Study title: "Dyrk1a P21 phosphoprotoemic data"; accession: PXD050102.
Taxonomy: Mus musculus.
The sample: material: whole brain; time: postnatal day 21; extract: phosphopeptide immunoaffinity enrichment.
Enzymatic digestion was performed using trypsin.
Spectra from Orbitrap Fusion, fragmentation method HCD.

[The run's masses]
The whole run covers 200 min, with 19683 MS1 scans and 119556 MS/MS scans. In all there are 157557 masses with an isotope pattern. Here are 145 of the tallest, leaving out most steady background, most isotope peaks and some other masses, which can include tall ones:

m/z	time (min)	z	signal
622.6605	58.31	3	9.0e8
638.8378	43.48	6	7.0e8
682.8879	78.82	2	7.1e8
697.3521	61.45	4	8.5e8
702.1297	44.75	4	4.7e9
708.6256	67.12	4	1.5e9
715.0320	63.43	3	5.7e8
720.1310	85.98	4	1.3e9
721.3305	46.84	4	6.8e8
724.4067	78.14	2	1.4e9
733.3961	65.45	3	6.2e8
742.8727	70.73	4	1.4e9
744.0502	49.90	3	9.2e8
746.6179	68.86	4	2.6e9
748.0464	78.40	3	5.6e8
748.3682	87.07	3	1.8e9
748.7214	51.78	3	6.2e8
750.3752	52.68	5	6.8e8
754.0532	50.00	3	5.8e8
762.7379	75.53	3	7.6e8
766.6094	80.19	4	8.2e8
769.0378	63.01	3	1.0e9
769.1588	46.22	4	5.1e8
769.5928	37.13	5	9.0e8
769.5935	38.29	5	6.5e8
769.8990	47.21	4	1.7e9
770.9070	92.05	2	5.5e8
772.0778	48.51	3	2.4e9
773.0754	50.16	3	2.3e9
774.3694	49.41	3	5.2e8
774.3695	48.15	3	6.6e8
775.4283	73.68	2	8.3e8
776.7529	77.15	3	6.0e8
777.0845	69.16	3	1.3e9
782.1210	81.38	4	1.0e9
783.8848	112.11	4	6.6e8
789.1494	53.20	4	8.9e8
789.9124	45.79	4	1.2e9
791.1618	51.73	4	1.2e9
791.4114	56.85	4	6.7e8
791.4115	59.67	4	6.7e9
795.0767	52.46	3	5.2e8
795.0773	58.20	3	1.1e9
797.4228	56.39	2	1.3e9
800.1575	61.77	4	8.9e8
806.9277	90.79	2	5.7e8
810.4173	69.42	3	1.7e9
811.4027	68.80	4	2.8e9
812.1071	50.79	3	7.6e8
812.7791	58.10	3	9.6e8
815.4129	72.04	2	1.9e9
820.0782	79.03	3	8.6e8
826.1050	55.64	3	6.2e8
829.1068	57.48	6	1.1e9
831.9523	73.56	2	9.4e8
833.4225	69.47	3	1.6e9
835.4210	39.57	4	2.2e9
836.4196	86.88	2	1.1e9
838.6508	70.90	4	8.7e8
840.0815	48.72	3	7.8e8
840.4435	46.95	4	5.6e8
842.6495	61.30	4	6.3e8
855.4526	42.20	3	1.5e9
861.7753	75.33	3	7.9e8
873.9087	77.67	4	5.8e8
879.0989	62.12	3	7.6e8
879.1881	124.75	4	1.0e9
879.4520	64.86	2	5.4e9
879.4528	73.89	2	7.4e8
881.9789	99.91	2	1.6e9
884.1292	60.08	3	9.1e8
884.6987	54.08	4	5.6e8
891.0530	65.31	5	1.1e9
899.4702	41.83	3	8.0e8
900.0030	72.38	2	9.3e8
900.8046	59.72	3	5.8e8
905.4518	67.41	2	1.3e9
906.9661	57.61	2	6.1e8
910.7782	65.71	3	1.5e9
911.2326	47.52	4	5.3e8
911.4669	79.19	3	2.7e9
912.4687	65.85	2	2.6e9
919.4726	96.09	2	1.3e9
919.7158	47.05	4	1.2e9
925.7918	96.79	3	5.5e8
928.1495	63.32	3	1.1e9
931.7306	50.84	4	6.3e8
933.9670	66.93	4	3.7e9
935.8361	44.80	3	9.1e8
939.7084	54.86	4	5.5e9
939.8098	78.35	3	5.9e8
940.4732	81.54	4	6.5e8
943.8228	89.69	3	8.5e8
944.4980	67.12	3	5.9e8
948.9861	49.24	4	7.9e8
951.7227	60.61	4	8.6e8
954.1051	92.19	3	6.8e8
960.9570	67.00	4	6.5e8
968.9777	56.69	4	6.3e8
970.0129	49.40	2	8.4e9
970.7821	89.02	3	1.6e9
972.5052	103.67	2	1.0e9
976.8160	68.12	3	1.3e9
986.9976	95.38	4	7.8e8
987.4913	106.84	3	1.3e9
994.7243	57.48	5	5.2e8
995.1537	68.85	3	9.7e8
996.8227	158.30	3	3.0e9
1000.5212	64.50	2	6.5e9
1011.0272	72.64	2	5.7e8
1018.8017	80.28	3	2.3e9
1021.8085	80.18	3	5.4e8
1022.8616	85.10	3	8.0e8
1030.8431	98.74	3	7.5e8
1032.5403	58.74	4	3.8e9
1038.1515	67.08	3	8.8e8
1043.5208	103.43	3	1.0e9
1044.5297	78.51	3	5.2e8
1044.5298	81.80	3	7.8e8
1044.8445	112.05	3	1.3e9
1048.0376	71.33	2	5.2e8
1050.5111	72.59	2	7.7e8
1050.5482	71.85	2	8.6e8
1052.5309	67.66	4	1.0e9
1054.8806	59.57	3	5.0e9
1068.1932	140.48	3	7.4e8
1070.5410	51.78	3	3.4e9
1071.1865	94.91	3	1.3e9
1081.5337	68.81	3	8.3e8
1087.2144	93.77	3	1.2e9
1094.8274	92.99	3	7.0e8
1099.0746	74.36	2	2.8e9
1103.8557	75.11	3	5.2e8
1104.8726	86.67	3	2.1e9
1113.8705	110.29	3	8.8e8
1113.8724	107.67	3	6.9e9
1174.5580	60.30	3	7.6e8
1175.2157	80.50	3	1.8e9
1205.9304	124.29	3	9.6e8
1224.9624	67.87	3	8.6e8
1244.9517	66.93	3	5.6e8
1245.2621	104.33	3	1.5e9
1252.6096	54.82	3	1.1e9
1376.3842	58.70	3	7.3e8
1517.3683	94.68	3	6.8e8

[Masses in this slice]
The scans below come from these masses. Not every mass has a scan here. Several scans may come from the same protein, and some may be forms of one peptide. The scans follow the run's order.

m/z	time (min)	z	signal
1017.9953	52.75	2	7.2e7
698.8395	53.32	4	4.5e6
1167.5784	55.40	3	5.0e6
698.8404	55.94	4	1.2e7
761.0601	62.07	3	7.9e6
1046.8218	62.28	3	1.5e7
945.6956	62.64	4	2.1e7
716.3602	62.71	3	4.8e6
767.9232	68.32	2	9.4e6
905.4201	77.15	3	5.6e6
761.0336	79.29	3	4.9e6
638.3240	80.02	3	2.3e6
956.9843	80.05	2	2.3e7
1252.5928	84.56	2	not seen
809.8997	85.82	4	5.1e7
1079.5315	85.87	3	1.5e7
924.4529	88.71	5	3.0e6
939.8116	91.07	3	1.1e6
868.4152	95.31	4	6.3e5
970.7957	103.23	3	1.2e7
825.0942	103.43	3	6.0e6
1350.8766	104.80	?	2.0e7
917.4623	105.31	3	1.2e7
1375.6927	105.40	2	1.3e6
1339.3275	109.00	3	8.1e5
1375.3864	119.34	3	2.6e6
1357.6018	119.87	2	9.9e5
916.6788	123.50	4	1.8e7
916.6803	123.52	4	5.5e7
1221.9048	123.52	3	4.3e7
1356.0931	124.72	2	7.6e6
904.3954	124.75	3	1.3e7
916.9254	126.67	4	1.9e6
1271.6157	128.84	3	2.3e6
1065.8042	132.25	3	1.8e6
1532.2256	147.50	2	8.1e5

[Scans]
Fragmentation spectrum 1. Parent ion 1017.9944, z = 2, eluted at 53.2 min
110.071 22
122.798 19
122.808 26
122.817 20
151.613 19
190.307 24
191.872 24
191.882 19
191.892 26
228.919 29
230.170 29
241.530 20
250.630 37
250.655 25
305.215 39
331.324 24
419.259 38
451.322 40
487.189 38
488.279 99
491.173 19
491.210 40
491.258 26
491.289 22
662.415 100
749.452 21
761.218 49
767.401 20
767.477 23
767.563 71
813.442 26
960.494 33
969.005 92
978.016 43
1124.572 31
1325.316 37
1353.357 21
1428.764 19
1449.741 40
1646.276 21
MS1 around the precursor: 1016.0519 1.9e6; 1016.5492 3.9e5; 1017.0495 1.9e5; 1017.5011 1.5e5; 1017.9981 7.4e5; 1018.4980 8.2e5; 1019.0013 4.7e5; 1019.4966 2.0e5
Candidate sequences:
1. [TMTpro]-NS[Phospho]PLDC[Carbamidomethyl]GSASPNK[TMTpro] (99%)
Peak labels: 305.215 cleaved tag, 419.259 b1, 451.322 y1, 488.279 b2-H3PO4, 662.415 y3, 749.452 y4, 813.442 b5-H3PO4, 969.005 precursor-H3PO4(2+), 1124.572 y8, 1449.741 y11

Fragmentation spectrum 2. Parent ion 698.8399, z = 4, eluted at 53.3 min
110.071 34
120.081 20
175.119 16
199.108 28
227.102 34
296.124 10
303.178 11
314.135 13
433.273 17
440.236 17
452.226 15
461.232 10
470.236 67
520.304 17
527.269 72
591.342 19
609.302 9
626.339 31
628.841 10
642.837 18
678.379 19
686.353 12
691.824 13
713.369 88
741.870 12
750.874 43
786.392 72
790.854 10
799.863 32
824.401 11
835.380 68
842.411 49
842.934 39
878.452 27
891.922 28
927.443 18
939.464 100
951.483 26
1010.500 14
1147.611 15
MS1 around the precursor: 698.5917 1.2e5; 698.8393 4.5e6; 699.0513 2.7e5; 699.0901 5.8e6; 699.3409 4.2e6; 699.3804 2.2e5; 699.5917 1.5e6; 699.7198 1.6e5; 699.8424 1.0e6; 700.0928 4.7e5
Candidate sequences:
1. [TMTpro]-QSASFGS[Phospho]PVHSEALAPESVSHQR (95%)
Peak labels: 110.071 immonium H, 120.081 immonium F, 175.119 y1, 199.108 int(PE-CO), 227.102 int(PE), 296.124 int(PES-H2O), 303.178 y2, 314.135 int(PES), 433.273 b1, 440.236 y3, 452.226 int(VSHQ), 461.232 y8-H2O(2+), 470.236 y8(2+), 520.304 b2, 527.269 y4, 591.342 b3, 626.339 y5, 642.837 b10-H3PO4(2+), 678.379 b4, 686.353 b11-H3PO4(2+), 691.824 b10(2+), 713.369 y6, 750.874 b12-H3PO4(2+), 786.392 b13-H3PO4(2+), 790.854 b12-H2O(2+), 799.863 b12(2+), 824.401 y7-H2O, 835.380 b13(2+), 842.411 y7, 842.934 b14-H3PO4(2+), 878.452 b15-H3PO4(2+), 891.922 b14(2+), 927.443 b15(2+), 939.464 y8, 951.483 b7-H3PO4, 1010.500 y9, 1147.611 b9-H3PO4

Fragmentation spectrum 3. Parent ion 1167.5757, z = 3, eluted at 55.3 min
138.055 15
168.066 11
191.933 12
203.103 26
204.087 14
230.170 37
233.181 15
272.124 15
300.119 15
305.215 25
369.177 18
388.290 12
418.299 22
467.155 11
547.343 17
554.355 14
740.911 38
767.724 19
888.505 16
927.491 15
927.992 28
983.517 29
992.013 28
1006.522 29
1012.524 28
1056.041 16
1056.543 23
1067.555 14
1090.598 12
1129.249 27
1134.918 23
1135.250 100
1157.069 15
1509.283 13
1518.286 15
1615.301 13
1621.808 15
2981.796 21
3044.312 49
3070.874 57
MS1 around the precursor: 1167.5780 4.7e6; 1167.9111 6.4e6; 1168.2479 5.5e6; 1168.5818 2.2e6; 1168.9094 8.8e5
Candidate sequences:
1. [TMTpro]-LEQK[TMTpro]EEDTSGQEQSDTTK[TMTpro]SPS[Phospho]PS (98%)
Peak labels: 203.103 y2, 272.124 y3-H3PO4, 305.215 cleaved tag, 369.177 y4-H3PO4, 418.299 b1, 467.155 y4, 547.343 b2, 554.355 b4(2+), 740.911 b7(2+), 888.505 y6-H3PO4, 927.491 b11(2+), 927.992 b11(2+)+i, 992.013 b12(2+), 1056.041 b13(2+), 1056.543 b13(2+)+i, 1090.598 y8-H3PO4, 1134.918 precursor-H3PO4(3+), 1157.069 b15(2+), 1509.283 b19-NH3(2+)

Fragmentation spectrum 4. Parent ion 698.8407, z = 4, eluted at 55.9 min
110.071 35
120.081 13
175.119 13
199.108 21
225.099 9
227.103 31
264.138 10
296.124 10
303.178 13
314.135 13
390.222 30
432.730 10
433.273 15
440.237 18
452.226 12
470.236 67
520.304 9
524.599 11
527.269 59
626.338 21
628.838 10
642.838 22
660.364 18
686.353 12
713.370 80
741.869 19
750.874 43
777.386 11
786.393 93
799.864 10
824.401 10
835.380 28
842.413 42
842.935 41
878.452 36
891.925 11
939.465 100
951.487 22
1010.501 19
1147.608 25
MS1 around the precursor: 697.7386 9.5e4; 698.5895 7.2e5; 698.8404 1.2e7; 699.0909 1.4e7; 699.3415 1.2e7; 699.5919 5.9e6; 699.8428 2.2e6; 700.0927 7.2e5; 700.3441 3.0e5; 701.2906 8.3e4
The same precursor as scan 2, but 3 min later. A modification may sit on another residue here, which would move the fragments between the two sites. The peaks in common include scan 2's y3, y4, y5, y6, y7, y8, y8(2+) and y9.
Candidate sequences:
1. [TMTpro]-QSAS[Phospho]FGSPVHSEALAPESVSHQR (70%)
2. [TMTpro]-QSASFGS[Phospho]PVHSEALAPESVSHQR (20%)
3. [TMTpro]-QS[Phospho]ASFGSPVHSEALAPESVSHQR (10%)
Peak labels (best match): 110.071 immonium H, 120.081 immonium F, 175.119 y1, 199.108 int(PE-CO), 225.099 int(HS), 227.103 int(PE), 264.138 y4(2+), 296.124 int(PES-H2O), 303.178 y2, 314.135 int(PES), 433.273 b1, 440.237 y3, 452.226 int(VSHQ), 470.236 y8(2+), 520.304 b2, 527.269 y4, 626.338 y5, 642.838 b10-H3PO4(2+), 660.364 b4-H3PO4, 686.353 b11-H3PO4(2+), 713.370 y6, 750.874 b12-H3PO4(2+), 786.393 b13-H3PO4(2+), 799.864 b12(2+), 824.401 y7-H2O, 835.380 b13(2+), 842.413 y7, 842.935 b14-H3PO4(2+), 878.452 b15-H3PO4(2+), 891.925 b14(2+), 939.465 y8, 951.487 b7-H3PO4, 1010.501 y9, 1147.608 b9-H3PO4

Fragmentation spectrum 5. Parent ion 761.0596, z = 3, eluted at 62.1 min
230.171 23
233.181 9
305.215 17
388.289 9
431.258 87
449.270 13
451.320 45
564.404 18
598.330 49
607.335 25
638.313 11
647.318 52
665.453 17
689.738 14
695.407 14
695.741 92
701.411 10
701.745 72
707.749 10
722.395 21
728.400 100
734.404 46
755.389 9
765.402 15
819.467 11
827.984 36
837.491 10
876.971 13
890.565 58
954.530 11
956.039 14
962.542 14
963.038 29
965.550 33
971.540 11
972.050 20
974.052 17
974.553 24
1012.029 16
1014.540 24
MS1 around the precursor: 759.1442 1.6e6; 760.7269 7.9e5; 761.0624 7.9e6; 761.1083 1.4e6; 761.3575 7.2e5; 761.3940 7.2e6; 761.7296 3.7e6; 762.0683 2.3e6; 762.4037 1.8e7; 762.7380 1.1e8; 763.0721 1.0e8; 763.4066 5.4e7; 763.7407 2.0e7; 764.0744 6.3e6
Candidate sequences:
1. [TMTpro]-GS[Phospho]PLSNRQS[Phospho]PQTLK[TMTpro] (75%)
2. [TMTpro]-GS[Phospho]PLS[Phospho]NRQSPQTLK[TMTpro] (10%)
Peak labels (best match): 305.215 cleaved tag, 431.258 b2-H3PO4, 451.320 y1, 564.404 y2, 647.318 b9-H3PO4(2+), 665.453 y3, 755.389 precursor-NH3(3+), 827.984 y12-H3PO4(2+), 876.971 y12(2+), 890.565 y5

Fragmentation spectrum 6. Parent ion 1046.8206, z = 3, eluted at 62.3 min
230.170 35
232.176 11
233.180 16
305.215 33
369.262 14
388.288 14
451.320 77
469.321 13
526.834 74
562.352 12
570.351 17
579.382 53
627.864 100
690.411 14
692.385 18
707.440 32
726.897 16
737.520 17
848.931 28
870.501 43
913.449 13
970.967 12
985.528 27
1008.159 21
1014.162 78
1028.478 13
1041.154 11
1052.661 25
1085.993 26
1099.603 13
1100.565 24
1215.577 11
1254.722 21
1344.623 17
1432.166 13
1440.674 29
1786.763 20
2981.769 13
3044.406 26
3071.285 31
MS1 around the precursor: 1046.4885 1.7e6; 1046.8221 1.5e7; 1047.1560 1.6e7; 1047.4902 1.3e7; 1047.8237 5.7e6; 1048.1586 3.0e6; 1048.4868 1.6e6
Candidate sequences:
1. [TMTpro]-K[TMTpro]SLDSDES[Phospho]EDEDDDYQQK[TMTpro] (99%)
Peak labels: 305.215 cleaved tag, 369.262 b1(2+), 451.320 y1, 469.321 b3(2+), 526.834 b4(2+), 562.352 y2-NH3, 570.351 b5(2+), 579.382 y2, 627.864 b6(2+), 690.411 y3-NH3, 692.385 b7(2+), 707.440 y3, 726.897 b8-H3PO4(2+), 737.520 b1, 848.931 b10-H3PO4(2+), 870.501 y4, 913.449 b11-H3PO4(2+), 970.967 b12-H3PO4(2+), 985.528 y5, 1014.162 precursor-H3PO4(3+), 1028.478 b13-H3PO4(2+), 1041.154 precursor-NH3(3+), 1052.661 b4, 1085.993 b14-H3PO4(2+), 1100.565 y6, 1215.577 y7, 1254.722 b6, 1344.623 y8, 1786.763 y12-H3PO4

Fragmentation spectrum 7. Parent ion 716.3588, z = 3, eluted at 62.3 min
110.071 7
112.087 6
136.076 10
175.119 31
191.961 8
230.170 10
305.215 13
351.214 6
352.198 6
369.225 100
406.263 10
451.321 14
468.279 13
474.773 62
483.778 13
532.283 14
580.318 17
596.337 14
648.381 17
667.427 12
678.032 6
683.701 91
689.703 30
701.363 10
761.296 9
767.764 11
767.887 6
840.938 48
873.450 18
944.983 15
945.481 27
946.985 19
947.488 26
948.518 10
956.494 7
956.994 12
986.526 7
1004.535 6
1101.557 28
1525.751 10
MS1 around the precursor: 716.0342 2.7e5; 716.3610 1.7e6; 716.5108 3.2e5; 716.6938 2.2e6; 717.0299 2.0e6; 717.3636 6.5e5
Candidate sequences:
1. [TMTpro]-YQYGGLN[Deamidated]S[Phospho]GRPVTPPR (75%)
2. [TMTpro]-YQYGGLNSGRPVT[Phospho]PPR as its M+1 isotope (10%)
Peak labels (best match): 112.087 immonium R-NH3, 136.076 immonium Y, 175.119 y1, 305.215 cleaved tag, 351.214 y3-H2O, 352.198 y3-NH3, 369.225 y3, 468.279 b1, 474.773 y9-H3PO4(2+), 532.283 y10-H3PO4(2+), 596.337 b2, 648.381 y6-H2O, 683.701 precursor-H3PO4(3+), 840.938 b13-H3PO4(2+), 873.450 b5, 986.526 b6, 1101.557 b7

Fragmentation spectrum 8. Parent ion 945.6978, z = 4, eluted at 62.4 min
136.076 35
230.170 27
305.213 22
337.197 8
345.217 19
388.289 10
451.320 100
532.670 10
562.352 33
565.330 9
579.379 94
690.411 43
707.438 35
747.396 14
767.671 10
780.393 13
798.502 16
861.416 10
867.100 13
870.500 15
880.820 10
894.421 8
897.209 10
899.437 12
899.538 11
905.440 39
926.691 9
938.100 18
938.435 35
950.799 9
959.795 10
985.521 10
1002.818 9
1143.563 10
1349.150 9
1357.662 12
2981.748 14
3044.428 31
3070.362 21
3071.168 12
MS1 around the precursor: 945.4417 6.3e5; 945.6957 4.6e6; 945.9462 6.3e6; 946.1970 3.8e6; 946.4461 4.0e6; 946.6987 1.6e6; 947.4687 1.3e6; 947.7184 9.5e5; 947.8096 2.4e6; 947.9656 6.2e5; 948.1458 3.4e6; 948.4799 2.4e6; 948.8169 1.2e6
Against scan 6, this peptide measures about 641.32 Da heavier. The peaks in common include that scan's y1, y2, y3, y4 and y5.
Candidate sequences:
1. [TMTpro]-EK[TMTpro]K[TMTpro]S[Phospho]LDSDES[Phospho]EDEDDDYQQK[TMTpro] (70%)
2. [TMTpro]-EK[TMTpro]K[TMTpro]S[Phospho]LDS[Phospho]DESEDEDDDYQQK[TMTpro] (15%)
Peak labels (best match): 136.076 immonium Y, 305.213 cleaved tag, 451.320 y1, 562.352 y2-NH3, 565.330 b6(3+), 579.379 y2, 690.411 y3-NH3, 707.438 y3, 798.502 b6-H3PO4(2+), 870.500 y4, 899.538 b8-H3PO4(2+), 985.521 y5

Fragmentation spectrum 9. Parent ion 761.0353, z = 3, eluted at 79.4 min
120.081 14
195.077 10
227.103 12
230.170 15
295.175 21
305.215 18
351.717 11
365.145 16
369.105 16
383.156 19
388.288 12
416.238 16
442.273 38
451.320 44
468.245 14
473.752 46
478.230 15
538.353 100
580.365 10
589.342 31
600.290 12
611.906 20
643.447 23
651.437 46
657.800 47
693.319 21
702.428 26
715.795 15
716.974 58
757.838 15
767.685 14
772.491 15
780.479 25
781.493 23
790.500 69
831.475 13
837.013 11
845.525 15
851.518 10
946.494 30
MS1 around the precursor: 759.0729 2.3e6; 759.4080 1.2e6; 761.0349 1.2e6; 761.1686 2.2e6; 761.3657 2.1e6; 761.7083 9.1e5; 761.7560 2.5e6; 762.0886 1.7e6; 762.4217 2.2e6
Candidate sequences:
1. [TMTpro]-HFLEDSS[Phospho]DDAELSK[TMTpro] (55%)
2. [TMTpro]-HFLEDS[Phospho]SDDAELSK[TMTpro] (40%)
Peak labels (best match): 120.081 immonium F, 295.175 b2(2+), 305.215 cleaved tag, 351.717 b3(2+), 416.238 b4(2+), 442.273 b1, 451.320 y1, 473.752 b5(2+), 538.353 y2, 589.342 b2, 651.437 y3, 702.428 b3, 715.795 b9(2+), 780.479 y4, 831.475 b4, 851.518 y5, 946.494 b5

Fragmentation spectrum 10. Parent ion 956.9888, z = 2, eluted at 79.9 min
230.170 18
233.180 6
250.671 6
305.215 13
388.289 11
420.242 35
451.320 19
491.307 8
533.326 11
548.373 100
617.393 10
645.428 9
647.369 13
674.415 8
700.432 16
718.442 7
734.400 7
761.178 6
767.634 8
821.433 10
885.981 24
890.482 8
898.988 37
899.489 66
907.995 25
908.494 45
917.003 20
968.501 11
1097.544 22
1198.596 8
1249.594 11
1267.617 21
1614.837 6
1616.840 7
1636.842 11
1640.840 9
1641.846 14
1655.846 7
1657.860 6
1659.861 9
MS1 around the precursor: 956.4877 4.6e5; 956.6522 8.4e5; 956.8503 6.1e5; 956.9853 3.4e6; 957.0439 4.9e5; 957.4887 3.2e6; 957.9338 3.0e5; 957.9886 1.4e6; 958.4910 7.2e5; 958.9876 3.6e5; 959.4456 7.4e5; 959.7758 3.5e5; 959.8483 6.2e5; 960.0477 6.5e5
Candidate sequences:
1. [TMTpro]-DLNSSFETS[Phospho]PK[TMTpro] (99%)
Peak labels: 305.215 cleaved tag, 420.242 b1, 451.320 y1, 533.326 b2, 548.373 y2, 617.393 y3-H3PO4, 647.369 b3, 718.442 y4-H3PO4, 734.400 b4, 821.433 b5, 907.995 precursor-H3PO4(2+), 908.494 precursor-H3PO4(2+)+i, 968.501 b6, 1097.544 b7, 1198.596 b8, 1267.617 b9-H3PO4

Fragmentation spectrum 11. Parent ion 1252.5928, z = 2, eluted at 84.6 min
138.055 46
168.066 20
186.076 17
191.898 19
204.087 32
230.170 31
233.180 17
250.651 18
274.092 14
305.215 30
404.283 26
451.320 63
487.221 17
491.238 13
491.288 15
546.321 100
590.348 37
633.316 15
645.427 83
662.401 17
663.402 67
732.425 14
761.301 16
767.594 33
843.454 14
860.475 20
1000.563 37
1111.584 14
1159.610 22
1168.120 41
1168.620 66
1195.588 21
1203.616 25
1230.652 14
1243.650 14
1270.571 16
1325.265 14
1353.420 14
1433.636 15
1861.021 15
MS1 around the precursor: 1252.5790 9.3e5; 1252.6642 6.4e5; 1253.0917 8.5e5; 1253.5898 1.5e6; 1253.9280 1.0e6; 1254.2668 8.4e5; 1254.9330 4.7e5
Candidate sequences:
1. [TMTpro]-VADYC[Carbamidomethyl]ENNYIQS[Phospho]PDK[TMTpro] (99%)
Peak labels: 305.215 cleaved tag, 404.283 b1, 451.320 y1, 590.348 b3, 663.402 y3, 732.425 y4-H3PO4, 860.475 y5-H3PO4, 1270.571 b8, 1433.636 b9

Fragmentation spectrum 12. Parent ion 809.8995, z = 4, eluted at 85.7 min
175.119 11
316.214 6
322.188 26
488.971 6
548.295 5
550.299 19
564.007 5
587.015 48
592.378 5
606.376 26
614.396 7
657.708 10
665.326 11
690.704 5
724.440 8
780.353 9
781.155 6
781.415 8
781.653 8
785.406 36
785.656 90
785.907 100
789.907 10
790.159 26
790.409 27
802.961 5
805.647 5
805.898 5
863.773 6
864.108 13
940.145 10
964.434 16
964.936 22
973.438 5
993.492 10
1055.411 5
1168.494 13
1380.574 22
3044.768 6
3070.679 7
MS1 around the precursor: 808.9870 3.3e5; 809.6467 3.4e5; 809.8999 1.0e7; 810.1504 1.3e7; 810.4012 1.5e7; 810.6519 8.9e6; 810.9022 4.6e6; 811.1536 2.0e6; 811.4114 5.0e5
Candidate sequences:
1. [TMTpro]-VARPQILEPRPQS[Phospho]PDLC[Carbamidomethyl]DDDVEFR (99%)
Peak labels: 175.119 y1, 316.214 b3(2+), 322.188 y2, 488.971 b10(3+), 550.299 y4, 564.007 b12(3+), 606.376 b8(2+), 614.396 b3-NH3, 665.326 y5, 724.440 b10-NH3(2+), 780.353 y6, 785.406 precursor-H3PO4(4+), 785.656 precursor-H3PO4(4+)+i, 785.907 precursor-H3PO4(4+)+2i, 805.647 precursor-NH3(4+), 805.898 precursor-NH3(4+)+i, 964.434 y16-H3PO4(2+), 964.936 y16-H3PO4(2+)+i, 1055.411 y8, 1168.494 y9, 1380.574 y11

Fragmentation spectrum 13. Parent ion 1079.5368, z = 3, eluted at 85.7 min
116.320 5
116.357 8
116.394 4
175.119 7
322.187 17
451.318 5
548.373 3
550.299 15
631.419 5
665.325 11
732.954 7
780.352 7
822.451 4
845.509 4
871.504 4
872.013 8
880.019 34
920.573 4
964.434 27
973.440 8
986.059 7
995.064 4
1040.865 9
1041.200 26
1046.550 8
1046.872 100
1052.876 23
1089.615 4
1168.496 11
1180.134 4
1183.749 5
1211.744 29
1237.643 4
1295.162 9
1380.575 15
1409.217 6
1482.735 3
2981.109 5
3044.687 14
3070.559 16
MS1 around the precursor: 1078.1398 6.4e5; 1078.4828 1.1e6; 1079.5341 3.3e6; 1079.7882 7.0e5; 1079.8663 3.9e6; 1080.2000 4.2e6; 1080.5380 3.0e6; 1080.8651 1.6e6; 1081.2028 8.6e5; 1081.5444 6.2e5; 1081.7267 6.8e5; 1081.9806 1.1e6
The same neutral mass as scan 12, at another charge and at about the same time. Recurring here: that scan's y1, y2, y4, y5, y6, y9 and y11.
Candidate sequences:
1. [TMTpro]-VARPQILEPRPQS[Phospho]PDLC[Carbamidomethyl]DDDVEFR (90%)
Peak labels: 175.119 y1, 322.187 y2, 550.299 y4, 631.419 b3, 665.325 y5, 732.954 b10(2+), 780.352 y6, 845.509 b12(2+), 880.019 b13-H3PO4(2+), 964.434 y16-H3PO4(2+), 986.059 b15-H3PO4(2+), 1046.872 precursor-H3PO4(3+), 1168.496 y9, 1180.134 b18-H3PO4(2+), 1183.749 a8, 1211.744 b8, 1237.643 b19-H3PO4(2+), 1295.162 b20-H3PO4(2+), 1380.575 y11, 1409.217 b22-H3PO4(2+), 1482.735 b23-H3PO4(2+)

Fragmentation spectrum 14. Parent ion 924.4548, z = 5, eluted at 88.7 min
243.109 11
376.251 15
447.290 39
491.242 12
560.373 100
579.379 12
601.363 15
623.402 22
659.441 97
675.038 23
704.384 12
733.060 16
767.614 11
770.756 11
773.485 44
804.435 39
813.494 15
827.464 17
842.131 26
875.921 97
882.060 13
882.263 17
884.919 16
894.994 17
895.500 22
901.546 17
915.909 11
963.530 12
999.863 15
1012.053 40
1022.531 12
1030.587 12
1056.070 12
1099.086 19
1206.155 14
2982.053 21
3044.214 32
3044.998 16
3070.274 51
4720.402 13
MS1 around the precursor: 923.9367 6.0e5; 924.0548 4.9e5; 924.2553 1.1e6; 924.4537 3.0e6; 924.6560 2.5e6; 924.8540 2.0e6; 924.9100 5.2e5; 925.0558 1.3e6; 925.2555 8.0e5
Candidate sequences: no reliable match

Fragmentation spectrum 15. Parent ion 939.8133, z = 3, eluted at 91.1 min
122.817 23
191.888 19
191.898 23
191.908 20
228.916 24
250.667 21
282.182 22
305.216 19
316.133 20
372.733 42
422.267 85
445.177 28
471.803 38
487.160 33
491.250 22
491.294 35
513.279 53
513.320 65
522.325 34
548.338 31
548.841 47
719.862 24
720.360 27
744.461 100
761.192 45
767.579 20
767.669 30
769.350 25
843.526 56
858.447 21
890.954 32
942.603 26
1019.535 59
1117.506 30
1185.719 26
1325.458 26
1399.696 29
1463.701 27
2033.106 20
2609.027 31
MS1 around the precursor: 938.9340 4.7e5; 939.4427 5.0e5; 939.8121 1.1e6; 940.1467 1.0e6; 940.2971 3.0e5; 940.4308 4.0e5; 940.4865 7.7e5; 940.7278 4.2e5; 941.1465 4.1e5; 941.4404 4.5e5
Candidate sequences:
1. [TMTpro]-AATPVVVTAAAPAM[Oxidation]EPGPSVS[Phospho]PGPSR (80%)
2. [TMTpro]-AATPVVVTAAAPAM[Oxidation]EPGPS[Phospho]VSPGPSR (10%)
Peak labels (best match): 305.216 cleaved tag, 316.133 int(PAM[Oxidation]), 445.177 int(PAM[Oxidation]E), 513.279 y5, 548.338 b3, 744.461 b5, 843.526 b6, 942.603 b7, 1019.535 y11-H3PO4, 1117.506 y11, 1185.719 b10, 1463.701 y15-H3PO4

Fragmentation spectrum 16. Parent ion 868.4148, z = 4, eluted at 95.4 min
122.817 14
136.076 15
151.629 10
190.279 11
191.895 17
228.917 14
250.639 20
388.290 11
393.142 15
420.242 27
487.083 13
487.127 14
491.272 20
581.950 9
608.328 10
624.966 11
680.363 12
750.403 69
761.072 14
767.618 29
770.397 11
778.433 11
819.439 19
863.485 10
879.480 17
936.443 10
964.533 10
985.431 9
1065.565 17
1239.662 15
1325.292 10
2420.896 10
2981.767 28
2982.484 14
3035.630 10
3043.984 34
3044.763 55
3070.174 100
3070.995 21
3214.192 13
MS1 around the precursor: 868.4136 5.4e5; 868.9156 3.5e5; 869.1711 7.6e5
Candidate sequences:
1. [TMTpro]-DPYDS[Phospho]SEDDK[TMTpro]EYVGFATLPNQVHR (55%)
2. [TMTpro]-DPYDSS[Phospho]EDDK[TMTpro]EYVGFATLPNQVHR (30%)
Peak labels (best match): 136.076 immonium Y, 420.242 b1, 680.363 b3, 750.403 y6, 863.485 y7, 936.443 b11-H3PO4(2+), 964.533 y8, 985.431 b11(2+), 1239.662 y11

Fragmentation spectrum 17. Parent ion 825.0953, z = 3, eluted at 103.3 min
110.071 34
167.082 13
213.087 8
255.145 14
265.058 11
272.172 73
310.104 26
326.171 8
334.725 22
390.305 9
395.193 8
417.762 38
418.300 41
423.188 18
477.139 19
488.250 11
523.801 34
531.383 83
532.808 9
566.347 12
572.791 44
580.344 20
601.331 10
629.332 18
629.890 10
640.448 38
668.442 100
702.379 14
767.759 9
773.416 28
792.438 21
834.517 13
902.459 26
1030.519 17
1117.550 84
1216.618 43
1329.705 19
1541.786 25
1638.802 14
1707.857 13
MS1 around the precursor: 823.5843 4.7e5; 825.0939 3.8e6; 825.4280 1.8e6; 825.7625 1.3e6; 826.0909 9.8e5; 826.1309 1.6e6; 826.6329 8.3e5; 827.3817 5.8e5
Candidate sequences:
1. [TMTpro]-LLHPS[Phospho]PDLVSQEATLSEPR (99%)
Peak labels: 110.071 immonium H, 213.087 int(PD), 255.145 y2-NH3, 265.058 int(PS[Phospho]), 272.172 y2, 326.171 int(PDL), 334.725 b3(2+), 390.305 a1, 417.762 b5-H3PO4(2+), 418.300 b1, 477.139 int(PS[Phospho]PD), 488.250 y4, 523.801 b7-H3PO4(2+), 531.383 b2, 572.791 b7(2+), 580.344 b8-H3PO4(2+), 601.331 y5, 629.332 b8(2+), 640.448 a3, 668.442 b3, 702.379 y6, 773.416 y7, 792.438 precursor-H3PO4(3+), 834.517 b5-H3PO4, 902.459 y8, 1030.519 y9, 1117.550 y10, 1216.618 y11, 1329.705 y12, 1541.786 y14, 1707.857 y16-H3PO4

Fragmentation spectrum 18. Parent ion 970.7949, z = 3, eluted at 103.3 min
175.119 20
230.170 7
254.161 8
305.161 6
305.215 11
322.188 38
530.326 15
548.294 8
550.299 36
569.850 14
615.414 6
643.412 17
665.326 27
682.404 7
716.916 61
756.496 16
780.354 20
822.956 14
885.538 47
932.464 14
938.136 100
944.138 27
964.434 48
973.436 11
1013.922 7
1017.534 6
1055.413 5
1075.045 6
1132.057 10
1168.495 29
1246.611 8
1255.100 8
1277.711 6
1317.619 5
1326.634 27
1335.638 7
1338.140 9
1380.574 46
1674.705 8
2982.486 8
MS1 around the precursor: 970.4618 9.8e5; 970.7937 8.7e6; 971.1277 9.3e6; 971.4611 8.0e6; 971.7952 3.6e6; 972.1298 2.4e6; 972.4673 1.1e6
Compared with scan 12, the neutral mass is about 326.21 Da lighter. Recurring here: scan 12's y1, y2, y4, y5, y6, y8, y9 and y11.
Candidate sequences:
1. [TMTpro]-PQILEPRPQS[Phospho]PDLC[Carbamidomethyl]DDDVEFR (99%)
Peak labels: 175.119 y1, 254.161 int(PR), 305.161 y2-NH3, 305.215 cleaved tag, 322.188 y2, 530.326 b2, 550.299 y4, 569.850 b7(2+), 615.414 a3, 643.412 b3, 665.326 y5, 682.404 b9(2+), 716.916 b10-H3PO4(2+), 756.496 b4, 780.354 y6, 822.956 b12-H3PO4(2+), 885.538 b5, 938.136 precursor-H3PO4(3+), 964.434 y16-H3PO4(2+), 1055.413 y8, 1132.057 b17-H3PO4(2+), 1168.495 y9, 1380.574 y11, 1674.705 y14-H3PO4

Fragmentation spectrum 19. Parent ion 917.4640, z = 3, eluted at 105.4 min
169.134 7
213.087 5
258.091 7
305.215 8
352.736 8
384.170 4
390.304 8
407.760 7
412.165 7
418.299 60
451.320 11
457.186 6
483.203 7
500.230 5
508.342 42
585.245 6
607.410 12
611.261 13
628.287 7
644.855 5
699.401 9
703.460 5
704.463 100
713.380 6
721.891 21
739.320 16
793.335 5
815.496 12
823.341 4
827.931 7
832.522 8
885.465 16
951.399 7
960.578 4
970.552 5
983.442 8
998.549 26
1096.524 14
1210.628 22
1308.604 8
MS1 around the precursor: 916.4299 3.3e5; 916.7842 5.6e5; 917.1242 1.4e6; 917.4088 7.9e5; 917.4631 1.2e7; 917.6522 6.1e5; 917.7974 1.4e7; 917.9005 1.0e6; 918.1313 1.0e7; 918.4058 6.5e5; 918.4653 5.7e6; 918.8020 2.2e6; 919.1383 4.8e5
Candidate sequences:
1. [TMTpro]-LPS[Phospho]DGELPDPGPC[Carbamidomethyl]AQQPVGK[TMTpro] (99%)
Peak labels: 213.087 int(PD), 258.091 int(PC[Carbamidomethyl]), 305.215 cleaved tag, 352.736 y4(2+), 390.304 a1, 412.165 int(PGPC[Carbamidomethyl]), 418.299 b1, 451.320 y1, 457.186 int(PC[Carbamidomethyl]AQ), 483.203 int(PGPC[Carbamidomethyl]A), 508.342 y2, 585.245 int(PC[Carbamidomethyl]AQQ), 607.410 y3, 611.261 int(PGPC[Carbamidomethyl]AQ), 644.855 y9(2+), 699.401 b4-H3PO4, 704.463 y4, 713.380 y11-NH3(2+), 721.891 y11(2+), 815.496 y5-NH3, 827.931 y13(2+), 832.522 y5, 885.465 b6-H3PO4, 960.578 y6, 983.442 b6, 998.549 b7-H3PO4, 1096.524 b7, 1210.628 b9-H3PO4, 1308.604 b9

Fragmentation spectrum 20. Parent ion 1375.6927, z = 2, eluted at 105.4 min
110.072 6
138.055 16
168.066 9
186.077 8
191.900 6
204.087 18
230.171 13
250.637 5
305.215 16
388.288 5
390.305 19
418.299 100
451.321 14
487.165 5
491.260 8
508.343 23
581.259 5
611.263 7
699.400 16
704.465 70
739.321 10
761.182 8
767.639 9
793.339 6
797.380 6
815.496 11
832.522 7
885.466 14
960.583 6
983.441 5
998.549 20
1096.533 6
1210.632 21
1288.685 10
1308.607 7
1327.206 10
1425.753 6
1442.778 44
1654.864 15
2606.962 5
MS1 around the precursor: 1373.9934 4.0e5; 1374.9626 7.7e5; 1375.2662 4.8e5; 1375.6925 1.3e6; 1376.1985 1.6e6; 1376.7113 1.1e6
The same neutral mass as scan 19, in a different charge state and at about the same time. The peaks in common include scan 19's b6, b7, b9, y1, y2, y4, y5 and y6.
Candidate sequences:
1. [TMTpro]-LPS[Phospho]DGELPDPGPC[Carbamidomethyl]AQQPVGK[TMTpro] (99%)
Peak labels: 305.215 cleaved tag, 390.305 a1, 418.299 b1, 451.321 y1, 508.343 y2, 611.263 int(PGPC[Carbamidomethyl]AQ), 699.400 b4-H3PO4, 704.465 y4, 797.380 b4, 815.496 y5-NH3, 832.522 y5, 885.466 b6-H3PO4, 960.583 y6, 983.441 b6, 998.549 b7-H3PO4, 1096.533 b7, 1210.632 b9-H3PO4, 1308.607 b9, 1425.753 y11-NH3, 1442.778 y11, 1654.864 y13

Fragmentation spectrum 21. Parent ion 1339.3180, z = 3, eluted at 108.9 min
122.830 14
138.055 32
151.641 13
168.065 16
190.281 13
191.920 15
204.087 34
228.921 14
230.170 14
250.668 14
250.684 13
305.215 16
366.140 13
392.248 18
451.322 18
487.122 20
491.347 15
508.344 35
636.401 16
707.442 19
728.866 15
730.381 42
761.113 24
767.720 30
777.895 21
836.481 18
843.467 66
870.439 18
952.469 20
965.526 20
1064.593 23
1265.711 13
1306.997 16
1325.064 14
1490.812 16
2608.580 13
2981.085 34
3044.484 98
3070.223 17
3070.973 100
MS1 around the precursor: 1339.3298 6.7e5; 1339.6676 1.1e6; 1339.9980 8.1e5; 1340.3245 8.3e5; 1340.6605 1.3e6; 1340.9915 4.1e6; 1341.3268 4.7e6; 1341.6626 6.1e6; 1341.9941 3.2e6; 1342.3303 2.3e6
Candidate sequences:
1. [TMTpro]-SNSHLPANSQDVQGYITNQS[Phospho]PESIVEEAQGK[TMTpro] (75%)
2. [TMTpro]-SNSHLPANSQDVQGYIT[Phospho]NQSPESIVEEAQGK[TMTpro] (10%)
3. [TMTpro]-SNSHLPANSQDVQGY[Phospho]ITNQSPESIVEEAQGK[TMTpro] (5%)
Peak labels (best match): 305.215 cleaved tag, 392.248 b1, 451.322 y1, 508.344 y2, 636.401 y3, 707.442 y4, 730.381 b4, 777.895 b12(2+), 836.481 y5, 843.467 b5, 870.439 b14(2+), 965.526 y6, 1064.593 y7, 1490.812 y11

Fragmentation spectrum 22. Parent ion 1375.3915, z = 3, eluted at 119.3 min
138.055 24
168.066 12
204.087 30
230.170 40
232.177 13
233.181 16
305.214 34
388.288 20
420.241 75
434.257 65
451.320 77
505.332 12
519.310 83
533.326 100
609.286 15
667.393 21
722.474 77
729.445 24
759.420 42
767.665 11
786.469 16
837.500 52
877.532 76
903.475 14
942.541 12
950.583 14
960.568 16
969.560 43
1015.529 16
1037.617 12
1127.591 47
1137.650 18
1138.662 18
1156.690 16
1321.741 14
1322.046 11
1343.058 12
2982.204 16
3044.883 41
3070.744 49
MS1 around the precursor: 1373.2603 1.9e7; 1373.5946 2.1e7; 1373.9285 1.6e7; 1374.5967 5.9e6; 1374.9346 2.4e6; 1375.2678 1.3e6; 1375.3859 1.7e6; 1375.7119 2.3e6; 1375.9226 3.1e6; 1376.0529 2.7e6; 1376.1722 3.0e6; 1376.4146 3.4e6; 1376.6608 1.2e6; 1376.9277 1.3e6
Candidate sequences:
1. [TMTpro]-EVPEPLPAPDEK[TMTpro]PETDGLVDS[Phospho]PVM[Oxidation]PLSEK[TMTpro] (80%)
2. [TMTpro]-EVPEPLPAPDEK[TMTpro]PET[Phospho]DGLVDSPVM[Oxidation]PLSEK[TMTpro] (5%)
Peak labels (best match): 305.214 cleaved tag, 434.257 b1, 451.320 y1, 505.332 a2, 533.326 b2, 667.393 y3, 759.420 b4, 877.532 y5, 960.568 y6-CH4SO, 969.560 b6, 1137.650 b8, 1138.662 b8+i, 1156.690 y8-CH4SO

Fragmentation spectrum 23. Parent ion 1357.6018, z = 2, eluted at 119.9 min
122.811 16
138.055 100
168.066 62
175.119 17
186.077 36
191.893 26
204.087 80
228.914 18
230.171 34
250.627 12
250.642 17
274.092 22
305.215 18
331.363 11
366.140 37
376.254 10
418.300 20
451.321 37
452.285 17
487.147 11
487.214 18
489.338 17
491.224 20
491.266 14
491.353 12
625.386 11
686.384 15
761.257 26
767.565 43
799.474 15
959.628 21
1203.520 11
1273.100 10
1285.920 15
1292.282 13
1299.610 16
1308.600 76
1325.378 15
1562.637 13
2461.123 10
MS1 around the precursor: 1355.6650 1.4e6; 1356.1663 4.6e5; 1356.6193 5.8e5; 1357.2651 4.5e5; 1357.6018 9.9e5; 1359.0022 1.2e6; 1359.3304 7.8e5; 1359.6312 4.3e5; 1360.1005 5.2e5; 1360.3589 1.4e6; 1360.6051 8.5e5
Candidate sequences:
1. [TMTpro]-FSFLAS[Phospho]DTEEEEENSSAGPGAR (85%)
Peak labels: 175.119 y1, 305.215 cleaved tag, 452.285 b1, 686.384 b3, 799.474 b4, 1203.520 y12, 1308.600 precursor-H3PO4(2+), 1562.637 y15

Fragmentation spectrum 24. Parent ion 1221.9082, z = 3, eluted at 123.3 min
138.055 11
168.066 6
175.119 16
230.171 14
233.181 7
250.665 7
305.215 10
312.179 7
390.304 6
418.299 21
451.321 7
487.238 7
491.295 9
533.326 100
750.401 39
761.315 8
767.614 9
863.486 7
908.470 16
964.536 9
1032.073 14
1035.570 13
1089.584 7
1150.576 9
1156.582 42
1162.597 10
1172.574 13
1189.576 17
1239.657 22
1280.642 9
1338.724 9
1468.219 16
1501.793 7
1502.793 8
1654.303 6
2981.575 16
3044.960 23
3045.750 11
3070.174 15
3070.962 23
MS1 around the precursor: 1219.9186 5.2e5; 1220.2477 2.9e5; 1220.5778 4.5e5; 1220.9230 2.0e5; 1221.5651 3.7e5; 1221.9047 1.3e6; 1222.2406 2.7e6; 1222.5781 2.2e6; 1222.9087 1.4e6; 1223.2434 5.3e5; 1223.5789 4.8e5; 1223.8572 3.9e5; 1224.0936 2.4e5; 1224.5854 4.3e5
Candidate sequences:
1. [TMTpro]-LDPYDS[Phospho]S[Phospho]EDDK[TMTpro]EYVGFATLPNQVHR (98%)
Peak labels: 175.119 y1, 305.215 cleaved tag, 312.179 y2, 390.304 a1, 418.299 b1, 533.326 b2, 750.401 y6, 863.486 y7, 908.470 b5, 964.536 y8, 1032.073 y15(2+), 1035.570 y9, 1089.584 y16(2+), 1239.657 y11, 1338.724 y12, 1501.793 y13, 1502.793 y13+i

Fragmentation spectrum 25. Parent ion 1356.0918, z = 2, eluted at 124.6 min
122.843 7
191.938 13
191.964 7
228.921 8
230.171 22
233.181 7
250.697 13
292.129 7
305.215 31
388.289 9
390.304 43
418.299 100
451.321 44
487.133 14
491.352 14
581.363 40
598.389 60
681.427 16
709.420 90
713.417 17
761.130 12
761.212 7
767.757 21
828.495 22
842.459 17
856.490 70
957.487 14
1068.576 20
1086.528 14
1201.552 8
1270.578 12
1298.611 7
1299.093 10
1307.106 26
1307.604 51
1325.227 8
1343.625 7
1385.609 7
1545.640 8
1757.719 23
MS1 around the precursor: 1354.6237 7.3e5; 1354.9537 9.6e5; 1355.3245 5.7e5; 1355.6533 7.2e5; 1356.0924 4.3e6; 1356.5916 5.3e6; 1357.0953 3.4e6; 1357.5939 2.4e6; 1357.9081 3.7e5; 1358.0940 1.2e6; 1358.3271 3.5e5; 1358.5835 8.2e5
Candidate sequences:
1. [TMTpro]-IYQFPDC[Carbamidomethyl]DS[Phospho]DEDEDFK[TMTpro] (99%)
Peak labels: 292.129 int(YQ), 305.215 cleaved tag, 390.304 a1, 418.299 b1, 451.321 y1, 581.363 b2, 598.389 y2, 681.427 a3, 709.420 b3, 713.417 y3, 828.495 a4, 842.459 y4, 856.490 b4, 957.487 y5, 1068.576 b6, 1086.528 y6, 1201.552 y7, 1270.578 y8-H3PO4, 1307.106 precursor-H3PO4(2+), 1307.604 precursor-H3PO4(2+)+i, 1343.625 b8, 1385.609 y9-H3PO4, 1545.640 y10-H3PO4, 1757.719 y12-H3PO4

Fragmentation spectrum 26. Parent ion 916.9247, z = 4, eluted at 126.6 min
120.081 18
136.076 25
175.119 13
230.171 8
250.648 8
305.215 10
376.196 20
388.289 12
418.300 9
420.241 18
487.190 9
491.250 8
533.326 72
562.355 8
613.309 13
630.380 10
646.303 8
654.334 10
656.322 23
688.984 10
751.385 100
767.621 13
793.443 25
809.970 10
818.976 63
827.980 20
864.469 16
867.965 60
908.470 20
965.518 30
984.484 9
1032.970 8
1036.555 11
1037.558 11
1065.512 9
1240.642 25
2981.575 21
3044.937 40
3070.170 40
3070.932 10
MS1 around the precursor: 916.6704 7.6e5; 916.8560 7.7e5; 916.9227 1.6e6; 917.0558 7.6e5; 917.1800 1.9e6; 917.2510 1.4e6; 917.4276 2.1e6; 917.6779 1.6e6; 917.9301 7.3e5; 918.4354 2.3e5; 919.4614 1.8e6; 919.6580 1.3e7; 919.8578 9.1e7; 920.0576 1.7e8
Relative to scan 24, this peptide measures about 0.97 Da heavier. Recurring here: scan 24's b1, b2, b5 and y1. Moved by the same mass: scan 24's y6 to 751.385, y7 to 864.469, y8 to 965.518, y9 to 1036.555, y11 to 1240.642.
Candidate sequences:
1. [TMTpro]-LDPYDS[Phospho]S[Phospho]EDDK[TMTpro]EYVGFATLPN[Deamidated]QVHR (60%)
2. [TMTpro]-LDPYDS[Phospho]S[Phospho]EDDK[TMTpro]EYVGFATLPNQ[Deamidated]VHR (30%)
Peak labels (best match): 120.081 immonium F, 136.076 immonium Y, 175.119 y1, 305.215 cleaved tag, 376.196 y6(2+), 418.300 b1, 533.326 b2, 562.355 int(K[TMTpro]E), 630.380 b3, 654.334 y5, 751.385 y6, 793.443 b4, 864.469 y7, 908.470 b5, 965.518 y8, 1032.970 b12-H3PO4(2+), 1036.555 y9, 1037.558 y9+i, 1240.642 y11

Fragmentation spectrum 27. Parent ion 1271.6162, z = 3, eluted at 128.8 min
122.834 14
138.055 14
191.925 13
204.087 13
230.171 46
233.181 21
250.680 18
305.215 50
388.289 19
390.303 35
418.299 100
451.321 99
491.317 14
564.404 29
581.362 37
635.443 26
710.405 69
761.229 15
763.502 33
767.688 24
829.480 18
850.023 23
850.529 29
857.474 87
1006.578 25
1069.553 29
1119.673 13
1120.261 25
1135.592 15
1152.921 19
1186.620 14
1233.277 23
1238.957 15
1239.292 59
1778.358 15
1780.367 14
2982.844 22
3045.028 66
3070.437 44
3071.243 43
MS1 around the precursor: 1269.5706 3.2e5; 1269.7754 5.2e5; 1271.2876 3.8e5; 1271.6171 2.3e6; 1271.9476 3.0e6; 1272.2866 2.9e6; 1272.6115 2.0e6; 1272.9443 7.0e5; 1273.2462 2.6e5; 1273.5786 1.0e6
Compared with scan 25, the neutral mass is about 1101.66 Da heavier. Recurring here: scan 25's b1, b2 and y1.
Candidate sequences:
1. [TMTpro]-IYQ[Deamidated]FPDC[Carbamidomethyl]DS[Phospho]DEDEDFK[TMTpro]LQDQALK[TMTpro] (90%)
Peak labels: 305.215 cleaved tag, 390.303 a1, 418.299 b1, 451.321 y1, 564.404 y2, 581.362 b2, 635.443 y3, 710.405 b3, 763.502 y4, 829.480 a4, 850.023 y9(2+), 850.529 y9(2+)+i, 857.474 b4, 1006.578 y6, 1069.553 b6, 1119.673 y7, 1238.957 precursor-H3PO4(3+), 1239.292 precursor-H3PO4(3+)+i

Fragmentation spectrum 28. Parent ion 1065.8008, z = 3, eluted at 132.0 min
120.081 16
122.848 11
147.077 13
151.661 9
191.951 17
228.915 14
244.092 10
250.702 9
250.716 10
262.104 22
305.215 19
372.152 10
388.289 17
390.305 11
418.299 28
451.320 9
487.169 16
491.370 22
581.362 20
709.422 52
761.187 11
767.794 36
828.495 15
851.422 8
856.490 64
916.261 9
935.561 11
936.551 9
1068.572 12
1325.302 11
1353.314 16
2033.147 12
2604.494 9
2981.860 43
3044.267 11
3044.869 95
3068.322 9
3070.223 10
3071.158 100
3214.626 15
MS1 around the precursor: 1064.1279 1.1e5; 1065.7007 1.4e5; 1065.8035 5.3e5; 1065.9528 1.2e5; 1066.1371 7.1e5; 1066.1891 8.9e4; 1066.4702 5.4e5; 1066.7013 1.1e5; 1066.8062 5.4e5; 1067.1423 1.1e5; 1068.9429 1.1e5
Against scan 25, the neutral mass is about 484.21 Da heavier. The peaks in common include that scan's b1, b2, b3, b4 and b6.
Candidate sequences:
1. [TMTpro]-IYQFPDC[Carbamidomethyl]DS[Phospho]DEDEDFK[TMTpro]LQDQ (90%)
Peak labels: 120.081 immonium F, 147.077 y1, 244.092 y2-H2O, 262.104 y2, 305.215 cleaved tag, 372.152 y3-H2O, 390.305 a1, 418.299 b1, 581.362 b2, 709.422 b3, 828.495 a4, 856.490 b4, 1068.572 b6

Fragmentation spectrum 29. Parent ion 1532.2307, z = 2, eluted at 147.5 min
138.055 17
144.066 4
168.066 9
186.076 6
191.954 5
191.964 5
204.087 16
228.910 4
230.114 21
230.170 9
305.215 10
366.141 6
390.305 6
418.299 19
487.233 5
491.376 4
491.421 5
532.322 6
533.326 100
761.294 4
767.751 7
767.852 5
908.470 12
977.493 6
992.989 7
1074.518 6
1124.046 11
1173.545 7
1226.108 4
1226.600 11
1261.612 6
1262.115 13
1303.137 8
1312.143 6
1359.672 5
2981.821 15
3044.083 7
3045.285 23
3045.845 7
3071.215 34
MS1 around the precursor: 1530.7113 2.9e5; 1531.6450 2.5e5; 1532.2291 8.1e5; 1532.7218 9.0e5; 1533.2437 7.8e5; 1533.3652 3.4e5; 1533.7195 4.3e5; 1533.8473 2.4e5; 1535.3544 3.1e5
Compared with scan 24, this peptide measures about 600.26 Da lighter. The peaks in common include scan 24's b1, b2 and b5.
Candidate sequences:
1. [TMTpro]-LDPYDS[Phospho]SEDDK[TMTpro]EYVGFATLPN (65%)
2. [TMTpro]-LDPYDSS[Phospho]EDDK[TMTpro]EYVGFATLPN (35%)
Peak labels (best match): 230.114 y2, 305.215 cleaved tag, 390.305 a1, 418.299 b1, 533.326 b2, 908.470 b5, 977.493 b6-H3PO4, 992.989 b12-H3PO4(2+), 1074.518 b13-H3PO4(2+), 1124.046 b14-H3PO4(2+), 1226.108 b16-H3PO4(2+), 1226.600 b16-H3PO4(2+)+i, 1261.612 b17-H3PO4(2+), 1262.115 b17-H3PO4(2+)+i, 1312.143 b18-H3PO4(2+)

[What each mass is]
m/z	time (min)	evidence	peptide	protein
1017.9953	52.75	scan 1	[TMTpro]-NS[Phospho]PLDC[Carbamidomethyl]GSASPNK[TMTpro]	Ankrd17
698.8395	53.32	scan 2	[TMTpro]-QSASFGS[Phospho]PVHSEALAPESVSHQR	Bltp3a
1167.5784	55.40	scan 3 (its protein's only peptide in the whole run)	[TMTpro]-LEQK[TMTpro]EEDTSGQEQSDTTK[TMTpro]SPS[Phospho]PS	Rabl2 (rests on one peptide)
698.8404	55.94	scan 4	[TMTpro]-QSAS[Phospho]FGSPVHSEALAPESVSHQR (site uncertain)	Bltp3a
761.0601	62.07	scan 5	[TMTpro]-GS[Phospho]PLSNRQS[Phospho]PQTLK[TMTpro] (site uncertain)	Vrk3
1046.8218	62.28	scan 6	[TMTpro]-K[TMTpro]SLDSDES[Phospho]EDEDDDYQQK[TMTpro]	Pdap1
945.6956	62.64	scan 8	[TMTpro]-EK[TMTpro]K[TMTpro]S[Phospho]LDSDES[Phospho]EDEDDDYQQK[TMTpro] (site uncertain)	Pdap1
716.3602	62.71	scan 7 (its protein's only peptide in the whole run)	[TMTpro]-YQYGGLN[Deamidated]S[Phospho]GRPVTPPR (modification uncertain)	Ppp1cb (rests on one peptide)
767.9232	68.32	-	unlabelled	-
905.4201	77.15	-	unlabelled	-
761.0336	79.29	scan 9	[TMTpro]-HFLEDSS[Phospho]DDAELSK[TMTpro] (site uncertain)	Septin4
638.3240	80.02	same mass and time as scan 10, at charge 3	[TMTpro]-DLNSSFETS[Phospho]PK[TMTpro]	Vrk3
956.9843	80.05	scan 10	[TMTpro]-DLNSSFETS[Phospho]PK[TMTpro]	Vrk3
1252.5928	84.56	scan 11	[TMTpro]-VADYC[Carbamidomethyl]ENNYIQS[Phospho]PDK[TMTpro]	Abi2
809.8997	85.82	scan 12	[TMTpro]-VARPQILEPRPQS[Phospho]PDLC[Carbamidomethyl]DDDVEFR	Septin4
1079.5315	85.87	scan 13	[TMTpro]-VARPQILEPRPQS[Phospho]PDLC[Carbamidomethyl]DDDVEFR	Septin4
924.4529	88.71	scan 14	unlabelled	-
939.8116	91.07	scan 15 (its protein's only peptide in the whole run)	[TMTpro]-AATPVVVTAAAPAM[Oxidation]EPGPSVS[Phospho]PGPSR (site uncertain)	Trim35 (rests on one peptide)
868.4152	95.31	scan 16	[TMTpro]-DPYDS[Phospho]SEDDK[TMTpro]EYVGFATLPNQVHR (site uncertain)	Septin4
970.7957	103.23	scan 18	[TMTpro]-PQILEPRPQS[Phospho]PDLC[Carbamidomethyl]DDDVEFR	Septin4
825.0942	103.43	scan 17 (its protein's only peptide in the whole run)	[TMTpro]-LLHPS[Phospho]PDLVSQEATLSEPR	Cmip (rests on one peptide)
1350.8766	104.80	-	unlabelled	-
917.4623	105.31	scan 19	[TMTpro]-LPS[Phospho]DGELPDPGPC[Carbamidomethyl]AQQPVGK[TMTpro]	Bltp3a
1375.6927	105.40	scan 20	[TMTpro]-LPS[Phospho]DGELPDPGPC[Carbamidomethyl]AQQPVGK[TMTpro]	Bltp3a
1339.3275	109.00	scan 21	[TMTpro]-SNSHLPANSQDVQGYITNQS[Phospho]PESIVEEAQGK[TMTpro] (site uncertain)	Ankrd17
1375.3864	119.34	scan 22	[TMTpro]-EVPEPLPAPDEK[TMTpro]PETDGLVDS[Phospho]PVM[Oxidation]PLSEK[TMTpro] (site uncertain)	Setd1a
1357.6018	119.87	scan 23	[TMTpro]-FSFLAS[Phospho]DTEEEEENSSAGPGAR	Setd1a
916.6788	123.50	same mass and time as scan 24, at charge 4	[TMTpro]-LDPYDS[Phospho]S[Phospho]EDDK[TMTpro]EYVGFATLPNQVHR	Septin4
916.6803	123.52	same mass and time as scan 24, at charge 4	[TMTpro]-LDPYDS[Phospho]S[Phospho]EDDK[TMTpro]EYVGFATLPNQVHR	Septin4
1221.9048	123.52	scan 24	[TMTpro]-LDPYDS[Phospho]S[Phospho]EDDK[TMTpro]EYVGFATLPNQVHR	Septin4
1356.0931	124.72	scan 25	[TMTpro]-IYQFPDC[Carbamidomethyl]DS[Phospho]DEDEDFK[TMTpro]	Septin4
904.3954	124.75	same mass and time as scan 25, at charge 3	[TMTpro]-IYQFPDC[Carbamidomethyl]DS[Phospho]DEDEDFK[TMTpro]	Septin4
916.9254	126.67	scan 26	[TMTpro]-LDPYDS[Phospho]S[Phospho]EDDK[TMTpro]EYVGFATLPN[Deamidated]QVHR (uncertain)	Septin4
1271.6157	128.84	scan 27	[TMTpro]-IYQ[Deamidated]FPDC[Carbamidomethyl]DS[Phospho]DEDEDFK[TMTpro]LQDQALK[TMTpro]	Septin4
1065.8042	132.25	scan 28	[TMTpro]-IYQFPDC[Carbamidomethyl]DS[Phospho]DEDEDFK[TMTpro]LQDQ	Septin4
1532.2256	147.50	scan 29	[TMTpro]-LDPYDS[Phospho]SEDDK[TMTpro]EYVGFATLPN (site uncertain)	Septin4

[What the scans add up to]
- Scans 1 and 21: 2 peptides of Ankyrin repeat domain-containing protein 17 (Ankrd17, Q99NH0). These scans cover residues 780-810 and 2054-2066 of its 2603 residues.
- Scans 2, 4, 19 and 20: 2 peptides of MKIAA4127 protein (Bltp3a, Q570Z6). These scans cover residues 824-846 and 1021-1040 of its 1510 residues.
- Scans 5 and 10: 2 peptides of Serine/threonine-protein kinase VRK3 (Vrk3, Q8K3G5). These scans cover residues 51-61 and 107-120 of its 453 residues.
- Scans 6 and 8: 2 peptides of 28 kDa heat- and acid-stable phosphoprotein (Pdap1, Q3UHX2). These scans cover residues 54-73 of its 181 residues.
- Scans 9, 12, 13, 16, 18, 24, 25, 26, 27, 28 and 29: 9 peptides of Septin-4 (Septin4, P28661). These scans cover residues 23-36, 56-79, 112-136 and 317-339 of its 478 residues.
- Scans 22 and 23: 2 peptides of Histone-lysine N-methyltransferase SETD1A (Setd1a, E9PYH6). These scans cover residues 516-537 and 1090-1118 of its 1716 residues.